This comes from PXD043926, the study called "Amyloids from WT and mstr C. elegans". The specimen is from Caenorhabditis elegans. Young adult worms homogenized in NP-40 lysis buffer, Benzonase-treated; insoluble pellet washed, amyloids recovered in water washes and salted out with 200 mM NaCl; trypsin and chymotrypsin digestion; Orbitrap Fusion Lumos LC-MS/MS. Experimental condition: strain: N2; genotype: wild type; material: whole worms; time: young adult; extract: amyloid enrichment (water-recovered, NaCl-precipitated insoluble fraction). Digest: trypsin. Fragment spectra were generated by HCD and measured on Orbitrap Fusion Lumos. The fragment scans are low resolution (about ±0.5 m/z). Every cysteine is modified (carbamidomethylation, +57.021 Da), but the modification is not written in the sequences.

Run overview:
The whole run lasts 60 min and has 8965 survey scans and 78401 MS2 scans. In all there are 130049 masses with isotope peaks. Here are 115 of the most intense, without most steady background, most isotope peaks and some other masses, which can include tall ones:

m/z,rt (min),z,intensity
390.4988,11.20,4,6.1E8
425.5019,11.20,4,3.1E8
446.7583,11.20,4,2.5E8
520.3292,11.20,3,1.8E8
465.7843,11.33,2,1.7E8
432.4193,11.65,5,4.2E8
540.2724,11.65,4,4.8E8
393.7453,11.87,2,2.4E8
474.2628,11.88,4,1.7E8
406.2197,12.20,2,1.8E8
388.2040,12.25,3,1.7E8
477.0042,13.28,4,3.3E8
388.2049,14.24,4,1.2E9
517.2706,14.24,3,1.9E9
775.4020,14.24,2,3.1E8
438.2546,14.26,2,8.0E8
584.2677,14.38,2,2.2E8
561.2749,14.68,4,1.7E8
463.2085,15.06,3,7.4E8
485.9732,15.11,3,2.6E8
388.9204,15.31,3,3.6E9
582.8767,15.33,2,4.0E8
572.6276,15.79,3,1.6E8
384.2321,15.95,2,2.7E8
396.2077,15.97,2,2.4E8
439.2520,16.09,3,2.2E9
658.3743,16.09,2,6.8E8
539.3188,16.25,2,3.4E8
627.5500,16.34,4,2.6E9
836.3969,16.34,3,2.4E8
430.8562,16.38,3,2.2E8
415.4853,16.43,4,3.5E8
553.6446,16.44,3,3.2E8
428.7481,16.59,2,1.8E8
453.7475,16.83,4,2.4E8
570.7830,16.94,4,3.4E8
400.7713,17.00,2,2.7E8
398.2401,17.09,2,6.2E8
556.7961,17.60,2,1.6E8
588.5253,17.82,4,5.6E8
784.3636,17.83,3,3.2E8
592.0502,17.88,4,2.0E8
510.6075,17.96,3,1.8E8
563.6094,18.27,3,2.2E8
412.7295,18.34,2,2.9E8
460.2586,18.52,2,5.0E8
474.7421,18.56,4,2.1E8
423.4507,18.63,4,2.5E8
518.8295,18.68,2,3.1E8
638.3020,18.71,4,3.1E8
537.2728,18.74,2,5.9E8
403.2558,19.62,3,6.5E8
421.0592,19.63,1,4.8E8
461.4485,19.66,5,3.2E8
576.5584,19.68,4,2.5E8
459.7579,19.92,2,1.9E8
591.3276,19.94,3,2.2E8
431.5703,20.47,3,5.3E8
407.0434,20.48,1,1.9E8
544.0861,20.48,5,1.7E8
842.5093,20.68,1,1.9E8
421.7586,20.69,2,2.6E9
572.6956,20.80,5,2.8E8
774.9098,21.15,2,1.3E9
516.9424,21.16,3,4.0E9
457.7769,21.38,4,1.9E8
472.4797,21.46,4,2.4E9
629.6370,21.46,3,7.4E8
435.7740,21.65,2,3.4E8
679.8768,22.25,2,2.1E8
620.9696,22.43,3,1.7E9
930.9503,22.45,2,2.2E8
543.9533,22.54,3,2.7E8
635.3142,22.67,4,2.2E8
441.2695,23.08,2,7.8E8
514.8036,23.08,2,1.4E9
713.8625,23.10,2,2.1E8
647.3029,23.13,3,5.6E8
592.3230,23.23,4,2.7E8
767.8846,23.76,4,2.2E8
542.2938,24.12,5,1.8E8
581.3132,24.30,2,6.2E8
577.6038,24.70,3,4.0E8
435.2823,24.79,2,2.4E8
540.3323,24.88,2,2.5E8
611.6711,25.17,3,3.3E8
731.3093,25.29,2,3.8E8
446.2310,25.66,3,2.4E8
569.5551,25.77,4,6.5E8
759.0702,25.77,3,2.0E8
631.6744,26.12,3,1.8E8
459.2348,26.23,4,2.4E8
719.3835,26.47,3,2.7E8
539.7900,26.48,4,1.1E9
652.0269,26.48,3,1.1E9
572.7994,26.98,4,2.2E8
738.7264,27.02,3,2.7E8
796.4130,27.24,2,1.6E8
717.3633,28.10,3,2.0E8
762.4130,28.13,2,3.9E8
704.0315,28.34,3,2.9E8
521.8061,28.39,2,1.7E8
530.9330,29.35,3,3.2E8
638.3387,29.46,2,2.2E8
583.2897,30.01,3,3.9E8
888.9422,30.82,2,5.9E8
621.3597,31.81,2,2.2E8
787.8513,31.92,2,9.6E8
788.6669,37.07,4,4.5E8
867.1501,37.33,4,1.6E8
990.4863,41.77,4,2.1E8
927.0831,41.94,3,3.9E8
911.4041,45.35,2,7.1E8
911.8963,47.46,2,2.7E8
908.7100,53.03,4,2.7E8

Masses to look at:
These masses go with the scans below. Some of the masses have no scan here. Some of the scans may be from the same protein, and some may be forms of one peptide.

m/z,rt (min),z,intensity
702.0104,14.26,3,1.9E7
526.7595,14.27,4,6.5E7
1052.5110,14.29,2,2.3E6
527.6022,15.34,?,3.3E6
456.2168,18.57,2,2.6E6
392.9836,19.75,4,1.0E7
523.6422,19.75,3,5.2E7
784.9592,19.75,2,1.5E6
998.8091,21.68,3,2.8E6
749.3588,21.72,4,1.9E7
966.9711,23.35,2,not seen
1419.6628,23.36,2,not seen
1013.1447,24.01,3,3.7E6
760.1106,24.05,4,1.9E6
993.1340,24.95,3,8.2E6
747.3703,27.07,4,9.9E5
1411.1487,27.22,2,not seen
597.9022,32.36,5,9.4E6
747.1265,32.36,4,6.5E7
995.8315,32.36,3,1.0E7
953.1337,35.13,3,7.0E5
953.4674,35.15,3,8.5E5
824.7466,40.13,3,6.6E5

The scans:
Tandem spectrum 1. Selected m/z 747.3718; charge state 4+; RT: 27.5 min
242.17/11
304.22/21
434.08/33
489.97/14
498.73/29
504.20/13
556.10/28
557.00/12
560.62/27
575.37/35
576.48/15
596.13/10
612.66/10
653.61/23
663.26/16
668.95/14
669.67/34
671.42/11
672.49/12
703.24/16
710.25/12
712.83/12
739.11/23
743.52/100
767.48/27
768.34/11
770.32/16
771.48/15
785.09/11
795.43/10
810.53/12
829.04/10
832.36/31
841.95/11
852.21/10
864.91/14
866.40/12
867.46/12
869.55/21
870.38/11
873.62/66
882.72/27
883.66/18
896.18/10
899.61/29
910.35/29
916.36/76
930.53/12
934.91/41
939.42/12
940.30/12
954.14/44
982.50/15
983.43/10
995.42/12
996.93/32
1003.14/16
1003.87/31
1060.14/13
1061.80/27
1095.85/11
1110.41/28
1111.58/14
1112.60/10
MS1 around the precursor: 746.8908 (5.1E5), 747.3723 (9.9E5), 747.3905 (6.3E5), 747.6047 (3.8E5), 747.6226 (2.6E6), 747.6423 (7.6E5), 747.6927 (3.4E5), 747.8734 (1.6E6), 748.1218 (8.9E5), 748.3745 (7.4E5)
Best hit: KLEGEIQAIHADLDETLN(+0.98)EYKAAEER
Reliability: very likely, 90%
Source protein: Myosin-4 (unc-54, P02566)
Fragment ions:
242.17  b2
304.22  y2
434.08  y7++
504.20  y4
560.62  b10++
575.37  y5
576.48  y5 iso1
596.13  b11++
653.61  b12++
703.24  y6
710.25  b13++
767.48  b14++
785.09  y13++
832.36  b15++
866.40  y7
869.55  b8
870.38  b8 iso1
873.62  b16-H2O++
882.72  b16++
934.91  y16++
939.42  b17++
982.50  b9
983.43  b9 iso1
995.42  y8
996.93  b18++
1003.14  y17++
1110.41  y9
1111.58  y9 iso1

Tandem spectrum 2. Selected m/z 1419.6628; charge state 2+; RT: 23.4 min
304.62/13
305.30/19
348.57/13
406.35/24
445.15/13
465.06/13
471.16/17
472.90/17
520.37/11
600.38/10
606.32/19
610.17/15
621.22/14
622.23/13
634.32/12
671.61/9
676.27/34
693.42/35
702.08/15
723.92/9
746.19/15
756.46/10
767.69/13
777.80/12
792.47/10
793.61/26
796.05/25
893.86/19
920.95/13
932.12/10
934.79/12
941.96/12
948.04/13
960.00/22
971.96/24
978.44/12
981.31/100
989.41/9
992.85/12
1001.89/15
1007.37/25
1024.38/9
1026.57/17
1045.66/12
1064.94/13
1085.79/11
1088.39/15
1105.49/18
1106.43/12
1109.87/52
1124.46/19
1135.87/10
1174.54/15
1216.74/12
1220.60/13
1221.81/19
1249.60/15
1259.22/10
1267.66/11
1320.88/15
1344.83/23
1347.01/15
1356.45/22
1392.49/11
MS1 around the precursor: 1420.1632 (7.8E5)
Best hit: QAEYEAADARDQANEANAQVSSLTSAK
Reliability: near certain, 99%
Source protein: Myosin-4 (unc-54, P02566)
Fragment ions:
305.30  y3
406.35  y4
606.32  y6
621.22  b5
676.27  y7-NH3
693.42  y7
746.19  b7-NH3 or y15++
792.47  y8
981.31  y19++
1088.39  b10-NH3
1105.49  b10 or y11
1109.87  y22++
1220.60  b11

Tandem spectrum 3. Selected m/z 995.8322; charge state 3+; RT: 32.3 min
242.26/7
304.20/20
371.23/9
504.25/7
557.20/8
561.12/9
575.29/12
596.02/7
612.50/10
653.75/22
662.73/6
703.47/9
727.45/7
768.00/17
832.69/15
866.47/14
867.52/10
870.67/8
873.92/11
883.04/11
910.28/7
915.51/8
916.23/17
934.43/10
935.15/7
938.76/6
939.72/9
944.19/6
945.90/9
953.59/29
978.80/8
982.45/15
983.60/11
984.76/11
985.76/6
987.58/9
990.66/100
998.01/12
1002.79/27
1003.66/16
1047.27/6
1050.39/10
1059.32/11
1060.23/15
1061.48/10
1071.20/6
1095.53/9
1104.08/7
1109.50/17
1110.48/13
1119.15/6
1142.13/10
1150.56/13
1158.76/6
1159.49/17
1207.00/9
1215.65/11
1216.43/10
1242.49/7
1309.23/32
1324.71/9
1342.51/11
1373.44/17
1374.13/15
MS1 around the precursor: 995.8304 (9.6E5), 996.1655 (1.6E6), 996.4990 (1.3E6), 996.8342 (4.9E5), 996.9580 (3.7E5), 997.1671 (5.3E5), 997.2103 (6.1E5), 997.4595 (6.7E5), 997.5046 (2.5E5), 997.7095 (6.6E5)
Against scan 1, the neutral mass is about 0.98 Da lighter. The peaks in common include scan 1's b11++, y2, y4, y5, y6, y7, y16++ and y17++.
Best hit: KLEGEIQAIHADLDETLNEYKAAEER
Reliability: near certain, 99%
Source protein: Myosin-4 (unc-54, P02566)
Fragment ions:
242.26  b2
304.20  y2
371.23  b3
504.25  y4
557.20  b5 or y5-H2O
561.12  y14+++
575.29  y5
596.02  b11++
703.47  y6
866.47  y7
867.52  y7 iso1
873.92  b16-NH3++ or b16-H2O++
915.51  y24+++
934.43  y16++
982.45  b9
983.60  b9 iso1
990.66  precursor-NH3+++
1002.79  y17++
1059.32  y18++
1109.50  y9
1110.48  y9 iso1
1142.13  b20++
1158.76  y20++

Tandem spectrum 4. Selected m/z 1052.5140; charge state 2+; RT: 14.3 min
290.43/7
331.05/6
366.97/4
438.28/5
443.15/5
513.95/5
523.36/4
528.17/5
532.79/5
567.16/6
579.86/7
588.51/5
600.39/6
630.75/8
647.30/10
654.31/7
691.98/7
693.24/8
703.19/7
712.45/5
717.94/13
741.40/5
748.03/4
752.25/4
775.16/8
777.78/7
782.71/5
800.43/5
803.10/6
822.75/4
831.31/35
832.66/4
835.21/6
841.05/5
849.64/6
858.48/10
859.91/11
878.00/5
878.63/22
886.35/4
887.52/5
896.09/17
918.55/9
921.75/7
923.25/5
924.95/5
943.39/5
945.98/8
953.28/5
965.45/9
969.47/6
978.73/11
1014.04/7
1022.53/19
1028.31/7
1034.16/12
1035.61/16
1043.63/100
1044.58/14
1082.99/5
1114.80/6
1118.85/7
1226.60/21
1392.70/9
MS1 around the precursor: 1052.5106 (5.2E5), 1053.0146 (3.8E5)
Best hit: LAEELRQEQEHSQHVDR
Reliability: near certain, 99%
Source protein: Myosin-4 (unc-54, P02566)
Fragment ions:
443.15  b4
654.31  y5
712.45  b6
741.40  y6
775.16  y12++
831.31  y13++
858.48  b14++
878.63  y7
896.09  y14++
965.45  b16++
969.47  b8
1043.63  precursor-H2O++
1226.60  b10
1392.70  y11

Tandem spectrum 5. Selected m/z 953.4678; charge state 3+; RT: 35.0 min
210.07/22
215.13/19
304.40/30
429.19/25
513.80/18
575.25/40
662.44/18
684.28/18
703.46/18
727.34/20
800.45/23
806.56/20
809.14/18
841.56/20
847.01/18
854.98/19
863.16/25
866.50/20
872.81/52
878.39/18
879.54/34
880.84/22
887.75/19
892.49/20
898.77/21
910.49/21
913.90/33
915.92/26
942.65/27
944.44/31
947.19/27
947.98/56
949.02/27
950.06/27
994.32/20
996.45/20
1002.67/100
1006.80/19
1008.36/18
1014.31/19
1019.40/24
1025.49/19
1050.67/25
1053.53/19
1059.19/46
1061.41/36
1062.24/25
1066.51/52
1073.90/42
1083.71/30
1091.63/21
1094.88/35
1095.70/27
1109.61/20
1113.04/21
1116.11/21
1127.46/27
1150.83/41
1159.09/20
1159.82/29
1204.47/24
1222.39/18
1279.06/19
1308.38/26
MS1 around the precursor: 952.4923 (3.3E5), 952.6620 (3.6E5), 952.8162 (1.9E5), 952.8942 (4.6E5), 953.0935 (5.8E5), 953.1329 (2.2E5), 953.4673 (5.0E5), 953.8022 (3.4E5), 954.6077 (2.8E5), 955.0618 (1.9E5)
Best hit: LEGEIQAIHADLDETLNEYKAAEER picked at isotope +1
Reliability: near certain, 99%
Source protein: Myosin-4 (unc-54, P02566)
Fragment ions:
215.13  a2 or b4++
304.40  y2
429.19  b4
575.25  y5
662.44  y11++
703.46  y6 or b13++
727.34  y12++
866.50  y7
872.81  y23+++
898.77  y15++
947.19  precursor-H2O+++
996.45  b18++
1002.67  y17++
1059.19  y18++
1094.88  y19++
1109.61  y9
1222.39  y10
1308.38  y23++

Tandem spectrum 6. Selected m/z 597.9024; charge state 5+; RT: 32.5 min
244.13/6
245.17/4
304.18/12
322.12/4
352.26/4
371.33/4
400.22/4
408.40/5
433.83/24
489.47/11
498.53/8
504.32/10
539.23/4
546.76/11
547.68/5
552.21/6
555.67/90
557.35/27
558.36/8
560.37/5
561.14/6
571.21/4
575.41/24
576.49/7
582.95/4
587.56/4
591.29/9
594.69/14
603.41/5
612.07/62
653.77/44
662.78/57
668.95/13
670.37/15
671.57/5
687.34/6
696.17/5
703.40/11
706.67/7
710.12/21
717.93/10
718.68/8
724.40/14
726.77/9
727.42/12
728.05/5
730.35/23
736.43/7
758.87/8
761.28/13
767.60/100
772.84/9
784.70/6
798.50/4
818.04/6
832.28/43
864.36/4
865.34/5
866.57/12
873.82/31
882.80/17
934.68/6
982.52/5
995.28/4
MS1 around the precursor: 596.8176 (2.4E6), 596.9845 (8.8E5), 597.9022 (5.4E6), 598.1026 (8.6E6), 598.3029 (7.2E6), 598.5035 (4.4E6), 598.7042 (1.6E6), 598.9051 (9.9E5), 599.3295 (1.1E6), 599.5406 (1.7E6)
The same neutral mass as scan 3, at another charge and at about the same time. The peaks in common include that scan's b3, b9, y2, y4, y5, y6 and y7.
Best hit: KLEGEIQAIHADLDETLNEYKAAEER
Reliability: near certain, 99%
Source protein: Myosin-4 (unc-54, P02566)
Fragment ions:
304.18  y2
352.26  y6++
371.33  b3
433.83  y7++
498.53  y8++
504.32  y4
557.35  b5
558.36  b5 iso1
560.37  b10++
575.41  y5
576.49  y5 iso1
594.69  precursor-H2O^5
612.07  y10++
653.77  b12++
662.78  y11++ or y17-H2O+++
668.95  y17+++
670.37  b6
671.57  b6 iso1
703.40  y6
710.12  b13++
730.35  y19+++
767.60  b14++
772.84  y20+++
798.50  b7
832.28  b15++
866.57  y7
882.80  b16++
982.52  b9

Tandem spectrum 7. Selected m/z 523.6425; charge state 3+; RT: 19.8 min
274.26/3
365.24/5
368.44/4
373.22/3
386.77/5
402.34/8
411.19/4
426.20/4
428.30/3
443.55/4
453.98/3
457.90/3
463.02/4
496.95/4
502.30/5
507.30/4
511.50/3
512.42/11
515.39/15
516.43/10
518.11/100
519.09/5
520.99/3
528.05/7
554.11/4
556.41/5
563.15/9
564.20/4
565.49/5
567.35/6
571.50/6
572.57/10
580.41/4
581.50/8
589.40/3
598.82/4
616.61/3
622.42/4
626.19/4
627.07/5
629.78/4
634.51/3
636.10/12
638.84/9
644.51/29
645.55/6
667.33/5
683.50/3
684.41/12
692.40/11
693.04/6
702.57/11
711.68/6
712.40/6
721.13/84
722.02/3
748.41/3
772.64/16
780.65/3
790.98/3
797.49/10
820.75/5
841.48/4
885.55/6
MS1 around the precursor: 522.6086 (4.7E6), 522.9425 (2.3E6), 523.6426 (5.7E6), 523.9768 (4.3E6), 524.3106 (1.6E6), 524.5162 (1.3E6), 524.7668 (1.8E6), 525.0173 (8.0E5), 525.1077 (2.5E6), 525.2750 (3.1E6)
Best hit: KGLEQQLKEIQVR
Reliability: near certain, 99%
Source protein: Myosin-4 (unc-54, P02566)
Fragment ions:
274.26  y2
386.77  y6++
402.34  y3
428.30  b4
515.39  y4
556.41  b5
636.10  y10++
644.51  y5
645.55  y5 iso1
684.41  b6
692.40  y11++
721.13  y12++
772.64  y6
797.49  b7
885.55  y7

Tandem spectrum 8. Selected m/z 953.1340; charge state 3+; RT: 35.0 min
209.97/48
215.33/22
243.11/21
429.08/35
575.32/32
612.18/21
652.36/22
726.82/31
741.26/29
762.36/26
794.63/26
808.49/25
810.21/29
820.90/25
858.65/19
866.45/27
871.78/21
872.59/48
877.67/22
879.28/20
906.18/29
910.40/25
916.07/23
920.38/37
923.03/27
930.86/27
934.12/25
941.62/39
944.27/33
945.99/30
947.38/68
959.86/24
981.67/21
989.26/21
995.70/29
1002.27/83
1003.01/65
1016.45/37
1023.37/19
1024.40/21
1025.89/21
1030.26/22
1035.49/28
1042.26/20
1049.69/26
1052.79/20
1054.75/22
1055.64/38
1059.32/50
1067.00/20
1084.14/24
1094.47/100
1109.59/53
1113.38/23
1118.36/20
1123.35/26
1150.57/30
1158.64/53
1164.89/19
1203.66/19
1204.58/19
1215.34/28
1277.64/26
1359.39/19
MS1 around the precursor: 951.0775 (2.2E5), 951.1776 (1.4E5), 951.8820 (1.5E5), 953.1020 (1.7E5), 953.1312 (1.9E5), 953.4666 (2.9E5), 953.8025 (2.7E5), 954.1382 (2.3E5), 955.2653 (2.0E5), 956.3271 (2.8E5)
Compared with scan 3, the neutral mass is about 128.09 Da lighter. Shared peaks include scan 3's y5, y7, y9, y16++, y18++ and y20++. Moved by the same mass, divided by the ion's charge: that scan's b3 to 243.11 (b2 here), y24+++ to 872.59 (y23+++ here).
Best hit: LEGEIQAIHADLDETLNEYKAAEER
Reliability: near certain, 99%
Source protein: Myosin-4 (unc-54, P02566)
Fragment ions:
215.33  b4++ or a2
243.11  b2
429.08  b4
575.32  y5
652.36  b6-H2O
726.82  y12++
741.26  b7
866.45  y7
872.59  y23+++
923.03  b17-H2O++
934.12  y16++
947.38  precursor-H2O+++
995.70  y8
1002.27  y17++
1059.32  y18++
1094.47  y19++
1109.59  y9
1158.64  y20++
1215.34  y21++
1277.64  b23++

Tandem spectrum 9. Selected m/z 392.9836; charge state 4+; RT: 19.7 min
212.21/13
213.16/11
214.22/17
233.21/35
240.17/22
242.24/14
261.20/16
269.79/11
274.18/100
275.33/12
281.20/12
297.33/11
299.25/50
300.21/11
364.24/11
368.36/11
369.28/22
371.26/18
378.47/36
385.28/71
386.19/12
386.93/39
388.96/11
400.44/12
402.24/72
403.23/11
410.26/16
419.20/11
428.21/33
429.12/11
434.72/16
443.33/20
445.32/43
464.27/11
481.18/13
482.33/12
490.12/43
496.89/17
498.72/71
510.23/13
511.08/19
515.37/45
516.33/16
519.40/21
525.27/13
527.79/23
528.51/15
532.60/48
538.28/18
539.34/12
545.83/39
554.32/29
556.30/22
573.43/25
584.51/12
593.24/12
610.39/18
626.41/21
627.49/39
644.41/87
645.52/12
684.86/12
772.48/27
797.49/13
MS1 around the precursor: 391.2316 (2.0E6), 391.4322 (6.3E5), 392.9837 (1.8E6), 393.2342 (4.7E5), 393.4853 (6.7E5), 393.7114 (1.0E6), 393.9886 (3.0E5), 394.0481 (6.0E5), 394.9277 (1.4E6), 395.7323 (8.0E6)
The same neutral mass as scan 7, in a different charge state and at about the same time. Recurring here: scan 7's b5, b7, y2, y3, y4, y5, y6 and y6++.
Best hit: KGLEQQLKEIQVR
Reliability: near certain, 99%
Source protein: Myosin-4 (unc-54, P02566)
Fragment ions:
274.18  y2
281.20  b3-H2O
299.25  b3
386.93  y6++
402.24  y3
403.23  y3 iso1
410.26  b4-H2O
428.21  b4
429.12  b4 iso1
443.33  y7++
515.37  y4
516.33  y4 iso1
527.79  b9++
538.28  b5-H2O
556.30  b5
584.51  b10++
626.41  y5-H2O
644.41  y5
645.52  y5 iso1
772.48  y6
797.49  b7

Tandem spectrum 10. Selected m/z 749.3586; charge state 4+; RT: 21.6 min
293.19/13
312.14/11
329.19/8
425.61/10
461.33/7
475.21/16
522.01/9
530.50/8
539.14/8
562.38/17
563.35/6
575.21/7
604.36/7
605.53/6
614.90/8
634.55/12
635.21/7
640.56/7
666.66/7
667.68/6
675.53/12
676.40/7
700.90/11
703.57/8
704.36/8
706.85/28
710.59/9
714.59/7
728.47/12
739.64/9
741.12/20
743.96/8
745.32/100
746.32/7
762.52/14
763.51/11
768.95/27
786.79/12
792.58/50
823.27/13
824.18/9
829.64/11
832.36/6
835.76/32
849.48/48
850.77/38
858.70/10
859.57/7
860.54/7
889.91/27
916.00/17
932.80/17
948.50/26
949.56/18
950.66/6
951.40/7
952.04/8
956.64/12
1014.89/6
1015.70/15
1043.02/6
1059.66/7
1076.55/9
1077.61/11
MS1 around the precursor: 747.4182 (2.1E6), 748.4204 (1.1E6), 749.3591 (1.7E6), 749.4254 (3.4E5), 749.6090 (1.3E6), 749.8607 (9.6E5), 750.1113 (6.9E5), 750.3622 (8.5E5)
Compared with scan 2, this peptide measures about 156.09 Da heavier. Shifted by that mass: scan 2's y3 to 461.33 (y4 here), y4 to 562.38 (y5 here), y6 to 762.52 (y7 here), y7 to 849.48 (y8 here), y8 to 948.50 (y9 here).
Best hit: QAEYEAADARDQANEANAQVSSLTSAKR
Reliability: near certain, 99%
Source protein: Myosin-4 (unc-54, P02566)
Fragment ions:
312.14  b3-NH3
329.19  b3
461.33  y4
539.14  y10++
562.38  y5
563.35  y5 iso1
604.36  b5-NH3
675.53  y6
676.40  y6 iso1
710.59  b13++
762.52  y7
849.48  y8
860.54  b8-H2O
932.80  y26+++
948.50  y9
1076.55  y10

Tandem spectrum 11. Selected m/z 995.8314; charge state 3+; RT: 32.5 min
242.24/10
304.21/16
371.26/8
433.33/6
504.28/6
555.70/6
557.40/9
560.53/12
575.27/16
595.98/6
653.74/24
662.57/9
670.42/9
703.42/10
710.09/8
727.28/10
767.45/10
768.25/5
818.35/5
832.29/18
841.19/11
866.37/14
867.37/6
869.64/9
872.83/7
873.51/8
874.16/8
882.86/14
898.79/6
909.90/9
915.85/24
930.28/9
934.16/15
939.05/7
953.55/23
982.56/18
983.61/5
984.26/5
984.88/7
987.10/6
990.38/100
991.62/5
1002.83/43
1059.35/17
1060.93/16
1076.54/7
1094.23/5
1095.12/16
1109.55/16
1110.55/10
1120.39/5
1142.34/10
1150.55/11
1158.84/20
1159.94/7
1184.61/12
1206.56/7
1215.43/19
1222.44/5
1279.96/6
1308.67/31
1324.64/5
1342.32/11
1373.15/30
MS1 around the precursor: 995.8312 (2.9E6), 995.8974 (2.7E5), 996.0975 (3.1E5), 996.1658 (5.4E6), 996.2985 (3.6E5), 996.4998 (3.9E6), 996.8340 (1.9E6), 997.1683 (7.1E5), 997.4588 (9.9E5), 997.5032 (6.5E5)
The same precursor as scan 3 and at about the same time. Shared peaks include that scan's y5, y6, y7, y9, y16++, y17++, y18++ and y20++.
Best hit: KLEGEIQAIHADLDETLNEYKAAEER
Reliability: near certain, 99%
Source protein: Myosin-4 (unc-54, P02566)
Fragment ions:
242.24  b2
304.21  y2
371.26  b3
433.33  y3
504.28  y4
560.53  b10++
575.27  y5
595.98  b11++
662.57  y11++
670.42  b6
703.42  y6
710.09  b13++
767.45  b14++
841.19  y14++
866.37  y7
867.37  y7 iso1
873.51  b16-H2O++
882.86  b16++
934.16  y16++
939.05  b17++
982.56  b9
983.61  b9 iso1
987.10  b18-H2O++
1002.83  y17++
1059.35  y18++
1060.93  b19++
1109.55  y9
1110.55  y9 iso1
1142.34  b20++
1158.84  y20++
1215.43  y21++
1373.15  y24++

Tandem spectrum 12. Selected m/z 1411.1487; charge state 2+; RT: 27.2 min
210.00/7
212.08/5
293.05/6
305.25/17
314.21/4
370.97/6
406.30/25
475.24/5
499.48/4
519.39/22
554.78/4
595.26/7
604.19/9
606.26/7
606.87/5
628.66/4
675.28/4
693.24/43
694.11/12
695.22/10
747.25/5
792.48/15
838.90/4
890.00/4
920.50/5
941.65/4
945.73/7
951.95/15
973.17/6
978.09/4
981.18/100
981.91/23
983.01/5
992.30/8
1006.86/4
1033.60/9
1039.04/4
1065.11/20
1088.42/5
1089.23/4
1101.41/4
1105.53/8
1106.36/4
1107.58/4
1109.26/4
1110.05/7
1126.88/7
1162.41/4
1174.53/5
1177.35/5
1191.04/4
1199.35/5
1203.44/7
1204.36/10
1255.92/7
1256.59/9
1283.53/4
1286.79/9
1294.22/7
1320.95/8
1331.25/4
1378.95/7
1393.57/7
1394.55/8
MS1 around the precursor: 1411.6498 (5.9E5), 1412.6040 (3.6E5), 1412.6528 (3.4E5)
Relative to scan 2, the neutral mass is about 17.03 Da lighter. Shared peaks include that scan's y3, y4, y6, y7, y8 and y19++. Shifted by that mass: scan 2's b5 to 604.19, b11 to 1203.44.
Best hit: (-17.03)-QAEYEAADARDQANEANAQVSSLTSAK
Reliability: near certain, 99%
Source protein: Myosin-4 (unc-54, P02566)
Fragment ions:
305.25  y3
406.30  y4
475.24  b4
519.39  y5
604.19  b5
606.26  y6
693.24  y7
694.11  y7 iso1
792.48  y8
920.50  y9
981.18  y19++
1065.11  b20++ or y21-H2O++
1088.42  b10
1089.23  b10 iso1
1105.53  y11
1106.36  y11 iso1
1203.44  b11

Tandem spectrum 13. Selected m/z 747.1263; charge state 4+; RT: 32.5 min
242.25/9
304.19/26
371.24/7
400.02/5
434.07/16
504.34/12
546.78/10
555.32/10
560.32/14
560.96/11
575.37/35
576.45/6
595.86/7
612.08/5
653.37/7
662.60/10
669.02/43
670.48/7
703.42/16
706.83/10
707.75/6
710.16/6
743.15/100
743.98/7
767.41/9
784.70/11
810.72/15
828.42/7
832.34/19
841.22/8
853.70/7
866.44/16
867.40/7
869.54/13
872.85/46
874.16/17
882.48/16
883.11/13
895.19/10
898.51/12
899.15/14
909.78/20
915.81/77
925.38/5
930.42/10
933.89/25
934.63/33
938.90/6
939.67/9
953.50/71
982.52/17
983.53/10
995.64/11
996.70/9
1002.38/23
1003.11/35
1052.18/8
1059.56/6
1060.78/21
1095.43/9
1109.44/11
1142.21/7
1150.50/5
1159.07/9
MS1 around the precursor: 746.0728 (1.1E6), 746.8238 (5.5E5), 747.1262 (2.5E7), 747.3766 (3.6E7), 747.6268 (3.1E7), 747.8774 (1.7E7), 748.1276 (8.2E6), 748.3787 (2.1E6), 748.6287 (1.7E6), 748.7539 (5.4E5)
The same neutral mass as scan 6, in a different charge state and at about the same time. The peaks in common include scan 6's b16++, y2, y4, y5, y6, y7, y10++ and y17+++.
Best hit: KLEGEIQAIHADLDETLNEYKAAEER
Reliability: near certain, 99%
Source protein: Myosin-4 (unc-54, P02566)
Fragment ions:
242.25  b2
304.19  y2
371.24  b3
504.34  y4
560.32  b10++
575.37  y5
576.45  y5 iso1
595.86  b11++
612.08  y10++
662.60  y11++
669.02  y17+++
670.48  b6
703.42  y6
710.16  b13++
767.41  b14++
784.70  y13++
810.72  y21+++
841.22  y14++
853.70  y22+++
866.44  y7
867.40  y7 iso1
869.54  b8
872.85  y23+++
882.48  b16++
898.51  y15++
915.81  y24+++
933.89  y16++
938.90  b17++
953.50  y25+++
982.52  b9
983.53  b9 iso1
995.64  y8
1002.38  y17++
1060.78  b19++
1109.44  y9
1142.21  b20++

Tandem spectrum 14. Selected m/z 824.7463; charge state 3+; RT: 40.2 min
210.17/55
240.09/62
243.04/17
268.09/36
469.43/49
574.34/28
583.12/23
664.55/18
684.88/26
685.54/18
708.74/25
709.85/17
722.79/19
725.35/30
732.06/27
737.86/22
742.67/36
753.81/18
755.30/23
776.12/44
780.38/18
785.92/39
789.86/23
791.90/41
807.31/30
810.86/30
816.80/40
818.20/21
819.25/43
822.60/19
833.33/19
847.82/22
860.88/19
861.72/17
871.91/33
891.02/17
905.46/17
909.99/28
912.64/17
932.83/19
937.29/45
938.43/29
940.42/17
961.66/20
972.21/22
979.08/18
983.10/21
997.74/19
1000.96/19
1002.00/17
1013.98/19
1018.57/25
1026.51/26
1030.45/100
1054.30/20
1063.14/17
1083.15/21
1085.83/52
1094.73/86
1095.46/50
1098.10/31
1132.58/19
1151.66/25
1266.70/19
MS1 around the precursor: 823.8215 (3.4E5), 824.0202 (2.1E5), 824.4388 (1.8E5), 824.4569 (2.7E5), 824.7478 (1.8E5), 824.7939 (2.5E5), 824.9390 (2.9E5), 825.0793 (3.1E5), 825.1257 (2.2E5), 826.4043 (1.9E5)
Best hit: no reliable match

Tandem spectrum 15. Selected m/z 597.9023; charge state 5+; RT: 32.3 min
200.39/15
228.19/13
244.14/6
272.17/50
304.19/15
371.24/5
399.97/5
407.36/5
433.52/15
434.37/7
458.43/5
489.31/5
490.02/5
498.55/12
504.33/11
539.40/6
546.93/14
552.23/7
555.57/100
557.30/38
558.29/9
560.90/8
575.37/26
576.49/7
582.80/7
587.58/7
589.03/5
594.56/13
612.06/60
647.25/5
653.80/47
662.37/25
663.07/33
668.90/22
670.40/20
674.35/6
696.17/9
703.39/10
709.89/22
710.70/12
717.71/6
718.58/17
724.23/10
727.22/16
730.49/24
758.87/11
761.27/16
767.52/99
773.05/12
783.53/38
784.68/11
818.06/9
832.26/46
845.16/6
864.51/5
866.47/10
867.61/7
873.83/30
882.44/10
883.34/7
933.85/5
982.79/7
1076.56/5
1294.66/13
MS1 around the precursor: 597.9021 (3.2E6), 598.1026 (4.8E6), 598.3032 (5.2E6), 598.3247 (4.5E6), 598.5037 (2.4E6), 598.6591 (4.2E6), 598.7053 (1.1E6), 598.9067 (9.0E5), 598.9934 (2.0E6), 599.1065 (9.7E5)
The same neutral mass as scan 3, in a different charge state and at about the same time. Recurring here: that scan's b3, y2, y4, y5, y6 and y7.
Best hit: KLEGEIQAIHADLDETLNEYKAAEER
Reliability: near certain, 99%
Source protein: Myosin-4 (unc-54, P02566)
Fragment ions:
304.19  y2
371.24  b3
399.97  b7++
498.55  y8++
504.33  y4
539.40  b5-H2O
557.30  b5
575.37  y5
576.49  y5 iso1
594.56  precursor-H2O^5
612.06  y10++
653.80  b12++
662.37  y11++
668.90  y17+++
670.40  b6
703.39  y6
709.89  b13++
758.87  b14-NH3++ or b14-H2O++
767.52  b14++
773.05  y20+++
832.26  b15++
866.47  y7
867.61  y7 iso1
882.44  b16++
933.85  y16++

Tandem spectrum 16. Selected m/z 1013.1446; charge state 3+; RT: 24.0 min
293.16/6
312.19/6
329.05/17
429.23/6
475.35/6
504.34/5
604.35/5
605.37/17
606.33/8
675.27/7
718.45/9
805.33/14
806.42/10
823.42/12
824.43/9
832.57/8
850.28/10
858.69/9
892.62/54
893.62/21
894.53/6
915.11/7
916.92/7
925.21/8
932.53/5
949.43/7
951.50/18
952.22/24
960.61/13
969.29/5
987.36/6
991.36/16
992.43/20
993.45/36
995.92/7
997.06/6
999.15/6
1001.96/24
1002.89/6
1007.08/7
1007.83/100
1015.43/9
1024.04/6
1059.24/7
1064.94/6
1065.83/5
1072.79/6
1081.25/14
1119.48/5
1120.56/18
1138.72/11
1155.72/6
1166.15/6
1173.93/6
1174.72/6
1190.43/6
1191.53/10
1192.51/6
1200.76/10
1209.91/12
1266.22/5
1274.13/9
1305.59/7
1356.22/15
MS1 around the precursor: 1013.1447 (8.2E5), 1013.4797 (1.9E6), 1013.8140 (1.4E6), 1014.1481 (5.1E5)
Best hit: QAEYEAADARDQANEANAQVSSLTSAK(+43.01)R
Reliability: toss-up, 40%
Source protein: Myosin-4 (unc-54, P02566), if the peptide is right
Fragment ions:
329.05  b3
504.34  y4
605.37  y5
606.33  y5 iso1
718.45  y6
805.33  y7
850.28  a8
858.69  b16-H2O++ or b16-NH3++
892.62  y8
893.62  y8 iso1
949.43  b9
991.36  y9
1015.43  b19-NH3++ or b19-H2O++
1024.04  b19++
1119.48  y10
1190.43  y11

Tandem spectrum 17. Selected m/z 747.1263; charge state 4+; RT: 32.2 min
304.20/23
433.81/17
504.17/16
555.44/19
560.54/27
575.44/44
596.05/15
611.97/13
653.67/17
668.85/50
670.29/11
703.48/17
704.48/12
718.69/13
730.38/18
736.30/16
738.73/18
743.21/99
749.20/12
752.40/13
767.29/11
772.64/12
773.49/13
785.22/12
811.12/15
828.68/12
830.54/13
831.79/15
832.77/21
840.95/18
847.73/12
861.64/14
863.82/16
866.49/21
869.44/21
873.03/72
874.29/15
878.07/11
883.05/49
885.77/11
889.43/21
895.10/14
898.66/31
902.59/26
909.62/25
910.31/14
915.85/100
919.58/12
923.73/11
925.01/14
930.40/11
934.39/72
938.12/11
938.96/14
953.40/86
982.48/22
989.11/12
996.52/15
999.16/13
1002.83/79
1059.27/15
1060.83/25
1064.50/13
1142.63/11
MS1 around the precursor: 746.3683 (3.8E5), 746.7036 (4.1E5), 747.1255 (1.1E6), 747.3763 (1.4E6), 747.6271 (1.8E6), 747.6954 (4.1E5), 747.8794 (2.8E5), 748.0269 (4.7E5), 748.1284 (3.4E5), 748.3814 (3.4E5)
Same precursor as scan 13 and at about the same time. The peaks in common include scan 13's y7, y10++, y14++, y15++, y17++, y17+++, y24+++ and y25+++.
Best hit: KLEGEIQAIHADLDETLNEYKAAEER
Reliability: near certain, 99%
Source protein: Myosin-4 (unc-54, P02566)
Fragment ions:
304.20  y2
504.17  y4
560.54  b10++
575.44  y5
596.05  b11++
611.97  y10++
668.85  y17+++
670.29  b6
703.48  y6
840.95  y14++
866.49  y7
869.44  b8
898.66  y15++
915.85  y24+++
934.39  y16++
938.96  b17++
953.40  y25+++
982.48  b9
1002.83  y17++
1059.27  y18++
1060.83  b19++

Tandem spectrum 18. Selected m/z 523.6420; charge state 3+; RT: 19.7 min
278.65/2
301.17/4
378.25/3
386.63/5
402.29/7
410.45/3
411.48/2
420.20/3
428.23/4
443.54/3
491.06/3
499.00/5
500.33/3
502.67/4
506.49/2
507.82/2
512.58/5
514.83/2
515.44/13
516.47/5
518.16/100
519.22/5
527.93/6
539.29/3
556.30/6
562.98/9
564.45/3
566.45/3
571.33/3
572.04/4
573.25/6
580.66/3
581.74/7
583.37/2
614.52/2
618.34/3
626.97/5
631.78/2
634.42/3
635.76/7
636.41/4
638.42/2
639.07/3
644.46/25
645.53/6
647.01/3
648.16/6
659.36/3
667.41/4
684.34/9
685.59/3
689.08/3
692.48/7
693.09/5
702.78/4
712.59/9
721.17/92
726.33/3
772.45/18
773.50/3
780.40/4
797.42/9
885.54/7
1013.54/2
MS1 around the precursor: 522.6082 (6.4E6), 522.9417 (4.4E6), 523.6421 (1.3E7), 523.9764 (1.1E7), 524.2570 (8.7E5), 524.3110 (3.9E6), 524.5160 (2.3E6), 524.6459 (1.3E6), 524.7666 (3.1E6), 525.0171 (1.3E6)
The same neutral mass as scan 9, in a different charge state and at about the same time. The peaks in common include that scan's b4, b5, b7, y3, y4, y5 and y6.
Best hit: KGLEQQLKEIQVR
Reliability: near certain, 99%
Source protein: Myosin-4 (unc-54, P02566)
Fragment ions:
402.29  y3
428.23  b4
515.44  y4
516.47  y4 iso1
539.29  b5-NH3
556.30  b5
571.33  y9++
644.46  y5
645.53  y5 iso1
684.34  b6
692.48  y11++
721.17  y12++
772.45  y6
773.50  y6 iso1
797.42  b7
885.54  y7
1013.54  y8

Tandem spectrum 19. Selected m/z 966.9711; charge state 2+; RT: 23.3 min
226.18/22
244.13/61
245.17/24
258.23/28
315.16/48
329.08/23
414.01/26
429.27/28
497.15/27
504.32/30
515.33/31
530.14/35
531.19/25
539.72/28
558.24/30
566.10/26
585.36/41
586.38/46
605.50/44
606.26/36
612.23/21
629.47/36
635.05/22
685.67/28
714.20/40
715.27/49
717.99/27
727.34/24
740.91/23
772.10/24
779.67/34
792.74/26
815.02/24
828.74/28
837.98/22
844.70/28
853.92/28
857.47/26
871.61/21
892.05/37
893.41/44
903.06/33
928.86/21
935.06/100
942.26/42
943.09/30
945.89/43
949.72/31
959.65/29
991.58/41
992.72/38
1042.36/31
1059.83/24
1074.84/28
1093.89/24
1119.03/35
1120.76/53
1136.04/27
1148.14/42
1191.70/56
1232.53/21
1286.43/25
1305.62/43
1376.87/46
Best hit: DQANEANAQVSSLTSAK(+43.01)R
Reliability: very likely, 90%
Source protein: Myosin-4 (unc-54, P02566)
Fragment ions:
226.18  b2-H2O
244.13  b2
315.16  b3
429.27  b4
504.32  y4
558.24  b5
605.50  y5
612.23  b6-NH3
629.47  b6
942.26  b9
943.09  b9 iso1
991.58  y9

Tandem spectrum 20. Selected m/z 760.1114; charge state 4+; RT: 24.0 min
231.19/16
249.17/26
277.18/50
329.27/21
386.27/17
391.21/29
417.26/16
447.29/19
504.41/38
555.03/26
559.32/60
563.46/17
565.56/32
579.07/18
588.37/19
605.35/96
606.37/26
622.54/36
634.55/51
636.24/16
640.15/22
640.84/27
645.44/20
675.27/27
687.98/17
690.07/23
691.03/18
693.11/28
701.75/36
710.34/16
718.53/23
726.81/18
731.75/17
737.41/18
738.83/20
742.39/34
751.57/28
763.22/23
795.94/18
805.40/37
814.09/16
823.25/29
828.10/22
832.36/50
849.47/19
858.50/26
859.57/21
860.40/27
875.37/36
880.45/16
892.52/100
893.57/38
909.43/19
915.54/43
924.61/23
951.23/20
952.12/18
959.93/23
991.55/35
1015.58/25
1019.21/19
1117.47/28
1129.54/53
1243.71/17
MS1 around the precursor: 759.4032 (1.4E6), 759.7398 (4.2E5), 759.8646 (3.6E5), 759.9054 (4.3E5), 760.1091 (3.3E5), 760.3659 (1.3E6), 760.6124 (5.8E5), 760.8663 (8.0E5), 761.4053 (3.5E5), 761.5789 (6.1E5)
Relative to scan 10, this peptide measures about 43.01 Da heavier. Recurring here: that scan's b13++. Shifted by that mass: that scan's y4 to 504.41, y5 to 605.35, y6 to 718.53, y7 to 805.40, y8 to 892.52.
Best hit: QAEYEAADARDQANEANAQVSSLTSAK(+43.01)R
Reliability: very likely, 90%
Source protein: Myosin-4 (unc-54, P02566)
Fragment ions:
329.27  b3 or y2-NH3
417.26  y3
504.41  y4
605.35  y5
606.37  y5 iso1
675.27  b6-NH3 or b12++
710.34  b13++
718.53  y6
763.22  b7
805.40  y7
858.50  b16-H2O++
860.40  b8-H2O
892.52  y8
893.57  y8 iso1
909.43  y17++
915.54  b17-H2O++
924.61  b17++
959.93  b18++
991.55  y9
1117.47  b21++

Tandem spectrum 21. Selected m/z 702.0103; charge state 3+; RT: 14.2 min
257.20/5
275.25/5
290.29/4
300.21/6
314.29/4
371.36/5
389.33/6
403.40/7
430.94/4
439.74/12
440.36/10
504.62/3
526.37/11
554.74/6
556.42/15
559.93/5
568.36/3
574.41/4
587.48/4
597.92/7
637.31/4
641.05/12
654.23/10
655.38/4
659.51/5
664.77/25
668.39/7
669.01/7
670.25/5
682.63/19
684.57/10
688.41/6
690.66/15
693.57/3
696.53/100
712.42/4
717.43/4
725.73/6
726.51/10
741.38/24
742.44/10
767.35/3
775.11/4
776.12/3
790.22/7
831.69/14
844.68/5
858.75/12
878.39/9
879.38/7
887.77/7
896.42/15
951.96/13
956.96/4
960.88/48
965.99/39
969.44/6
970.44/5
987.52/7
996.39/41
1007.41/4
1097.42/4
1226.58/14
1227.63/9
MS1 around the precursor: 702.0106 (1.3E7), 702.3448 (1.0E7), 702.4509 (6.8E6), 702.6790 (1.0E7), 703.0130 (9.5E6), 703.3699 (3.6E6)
Same neutral mass as scan 4, at another charge and at about the same time. The peaks in common include that scan's b10, b14++, y5, y6, y7, y12++, y13++ and y14++.
Best hit: LAEELRQEQEHSQHVDR
Reliability: near certain, 99%
Source protein: Myosin-4 (unc-54, P02566)
Fragment ions:
290.29  y2
314.29  b3
389.33  y3
439.74  y7++
526.37  y4
556.42  b5
568.36  y9++
637.31  y5-NH3
641.05  y15+++
654.23  y5
655.38  y5 iso1
682.63  b11++
712.42  b6
741.38  y6
742.44  y6 iso1
775.11  y12++
831.69  y13++
858.75  b14++
878.39  y7
896.42  y14++
960.88  y15++
969.44  b8
996.39  y16++
1007.41  y8
1097.42  b9
1226.58  b10
1227.63  b10 iso1

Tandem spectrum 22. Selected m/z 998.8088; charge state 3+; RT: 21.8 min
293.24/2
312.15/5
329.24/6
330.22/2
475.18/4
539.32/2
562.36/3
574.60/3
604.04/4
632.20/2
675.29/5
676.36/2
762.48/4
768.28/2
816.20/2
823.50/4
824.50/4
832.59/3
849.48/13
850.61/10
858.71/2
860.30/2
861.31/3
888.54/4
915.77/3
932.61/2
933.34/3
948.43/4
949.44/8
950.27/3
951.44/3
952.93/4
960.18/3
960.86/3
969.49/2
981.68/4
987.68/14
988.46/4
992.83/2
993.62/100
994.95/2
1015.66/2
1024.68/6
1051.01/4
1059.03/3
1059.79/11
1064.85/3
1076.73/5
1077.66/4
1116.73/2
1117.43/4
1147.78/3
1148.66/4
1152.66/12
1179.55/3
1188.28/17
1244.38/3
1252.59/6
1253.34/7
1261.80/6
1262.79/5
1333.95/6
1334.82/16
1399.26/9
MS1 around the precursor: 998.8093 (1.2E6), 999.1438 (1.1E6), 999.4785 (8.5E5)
The same neutral mass as scan 10, at another charge and at about the same time. The peaks in common include scan 10's b3, y5, y7, y8 and y10.
Best hit: QAEYEAADARDQANEANAQVSSLTSAKR
Reliability: very likely, 90%
Source protein: Myosin-4 (unc-54, P02566)
Fragment ions:
312.15  b3-NH3
329.24  b3
562.36  y5
762.48  y7
849.48  y8
949.44  b9
950.27  b9 iso1
960.18  b18++
1076.73  y10
1077.66  y10 iso1
1116.73  y21++
1147.78  y11
1261.80  y12
1262.79  y12 iso1

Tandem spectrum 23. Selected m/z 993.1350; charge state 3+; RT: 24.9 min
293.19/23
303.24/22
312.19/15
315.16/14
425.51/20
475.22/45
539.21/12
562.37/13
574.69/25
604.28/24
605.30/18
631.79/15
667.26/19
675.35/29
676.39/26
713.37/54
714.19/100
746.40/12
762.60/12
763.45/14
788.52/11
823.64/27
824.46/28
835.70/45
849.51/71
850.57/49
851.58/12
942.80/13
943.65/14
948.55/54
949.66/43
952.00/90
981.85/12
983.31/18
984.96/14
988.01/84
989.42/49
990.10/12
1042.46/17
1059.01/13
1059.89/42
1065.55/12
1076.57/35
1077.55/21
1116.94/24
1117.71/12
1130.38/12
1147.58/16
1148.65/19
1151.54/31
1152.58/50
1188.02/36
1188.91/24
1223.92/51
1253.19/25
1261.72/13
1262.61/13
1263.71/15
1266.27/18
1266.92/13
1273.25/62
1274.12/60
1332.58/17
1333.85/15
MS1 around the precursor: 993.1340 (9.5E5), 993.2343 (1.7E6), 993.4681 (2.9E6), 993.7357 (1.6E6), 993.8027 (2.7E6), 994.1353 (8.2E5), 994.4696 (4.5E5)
Against scan 22, the neutral mass is about 17.02 Da lighter. Shared peaks include scan 22's y5, y8, y10, y11, y12 and y21++. Moved by the same mass: that scan's b3 to 312.19.
Best hit: (-17.03)-QAEYEAADARDQANEANAQVSSLTSAKR
Reliability: near certain, 99%
Source protein: Myosin-4 (unc-54, P02566)
Fragment ions:
303.24  y2
312.19  b3
475.22  b4
562.37  y5
604.28  b5
675.35  y6 or b6
746.40  b7
788.52  y15++
823.64  b15++
849.51  y8
850.57  y8 iso1
948.55  y9
1059.01  y20++
1076.57  y10
1077.55  y10 iso1
1116.94  y21++
1147.58  y11
1188.02  y23++
1261.72  y12
1262.61  y12 iso1
1333.85  y25++

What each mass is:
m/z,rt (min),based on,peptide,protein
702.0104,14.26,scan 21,LAEELRQEQEHSQHVDR,unc-54
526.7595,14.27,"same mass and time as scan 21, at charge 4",LAEELRQEQEHSQHVDR,unc-54
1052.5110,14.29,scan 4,LAEELRQEQEHSQHVDR,unc-54
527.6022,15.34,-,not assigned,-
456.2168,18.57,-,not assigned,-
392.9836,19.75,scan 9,KGLEQQLKEIQVR,unc-54
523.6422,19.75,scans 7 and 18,KGLEQQLKEIQVR,unc-54
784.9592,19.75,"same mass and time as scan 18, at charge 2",KGLEQQLKEIQVR,unc-54
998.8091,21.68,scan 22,QAEYEAADARDQANEANAQVSSLTSAKR,unc-54
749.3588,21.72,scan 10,QAEYEAADARDQANEANAQVSSLTSAKR,unc-54
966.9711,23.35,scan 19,DQANEANAQVSSLTSAK(+43.01)R,unc-54
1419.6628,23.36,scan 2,QAEYEAADARDQANEANAQVSSLTSAK,unc-54
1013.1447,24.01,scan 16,QAEYEAADARDQANEANAQVSSLTSAK(+43.01)R (only a guess),"unc-54, if the peptide is right"
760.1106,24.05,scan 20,QAEYEAADARDQANEANAQVSSLTSAK(+43.01)R,unc-54
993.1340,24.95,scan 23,(-17.03)-QAEYEAADARDQANEANAQVSSLTSAKR,unc-54
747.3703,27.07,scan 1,KLEGEIQAIHADLDETLN(+0.98)EYKAAEER,unc-54
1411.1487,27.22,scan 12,(-17.03)-QAEYEAADARDQANEANAQVSSLTSAK,unc-54
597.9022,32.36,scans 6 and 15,KLEGEIQAIHADLDETLNEYKAAEER,unc-54
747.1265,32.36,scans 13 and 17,KLEGEIQAIHADLDETLNEYKAAEER,unc-54
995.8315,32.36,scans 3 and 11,KLEGEIQAIHADLDETLNEYKAAEER,unc-54
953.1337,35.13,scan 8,LEGEIQAIHADLDETLNEYKAAEER,unc-54
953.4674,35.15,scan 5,LEGEIQAIHADLDETLNEYKAAEER picked at isotope +1,unc-54
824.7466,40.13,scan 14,not assigned,-

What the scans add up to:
- Scans 1, 2, 3, 4, 5, 6, 7, 8, 9, 10, 11, 12, 13, 15, 17, 18, 19, 20, 21, 22 and 23: 7 peptides of Myosin-4 (unc-54, P02566). These scans cover residues 1710-1763, 1774-1790 and 1793-1805 of its 1963 residues. Scan 16 may belong here too.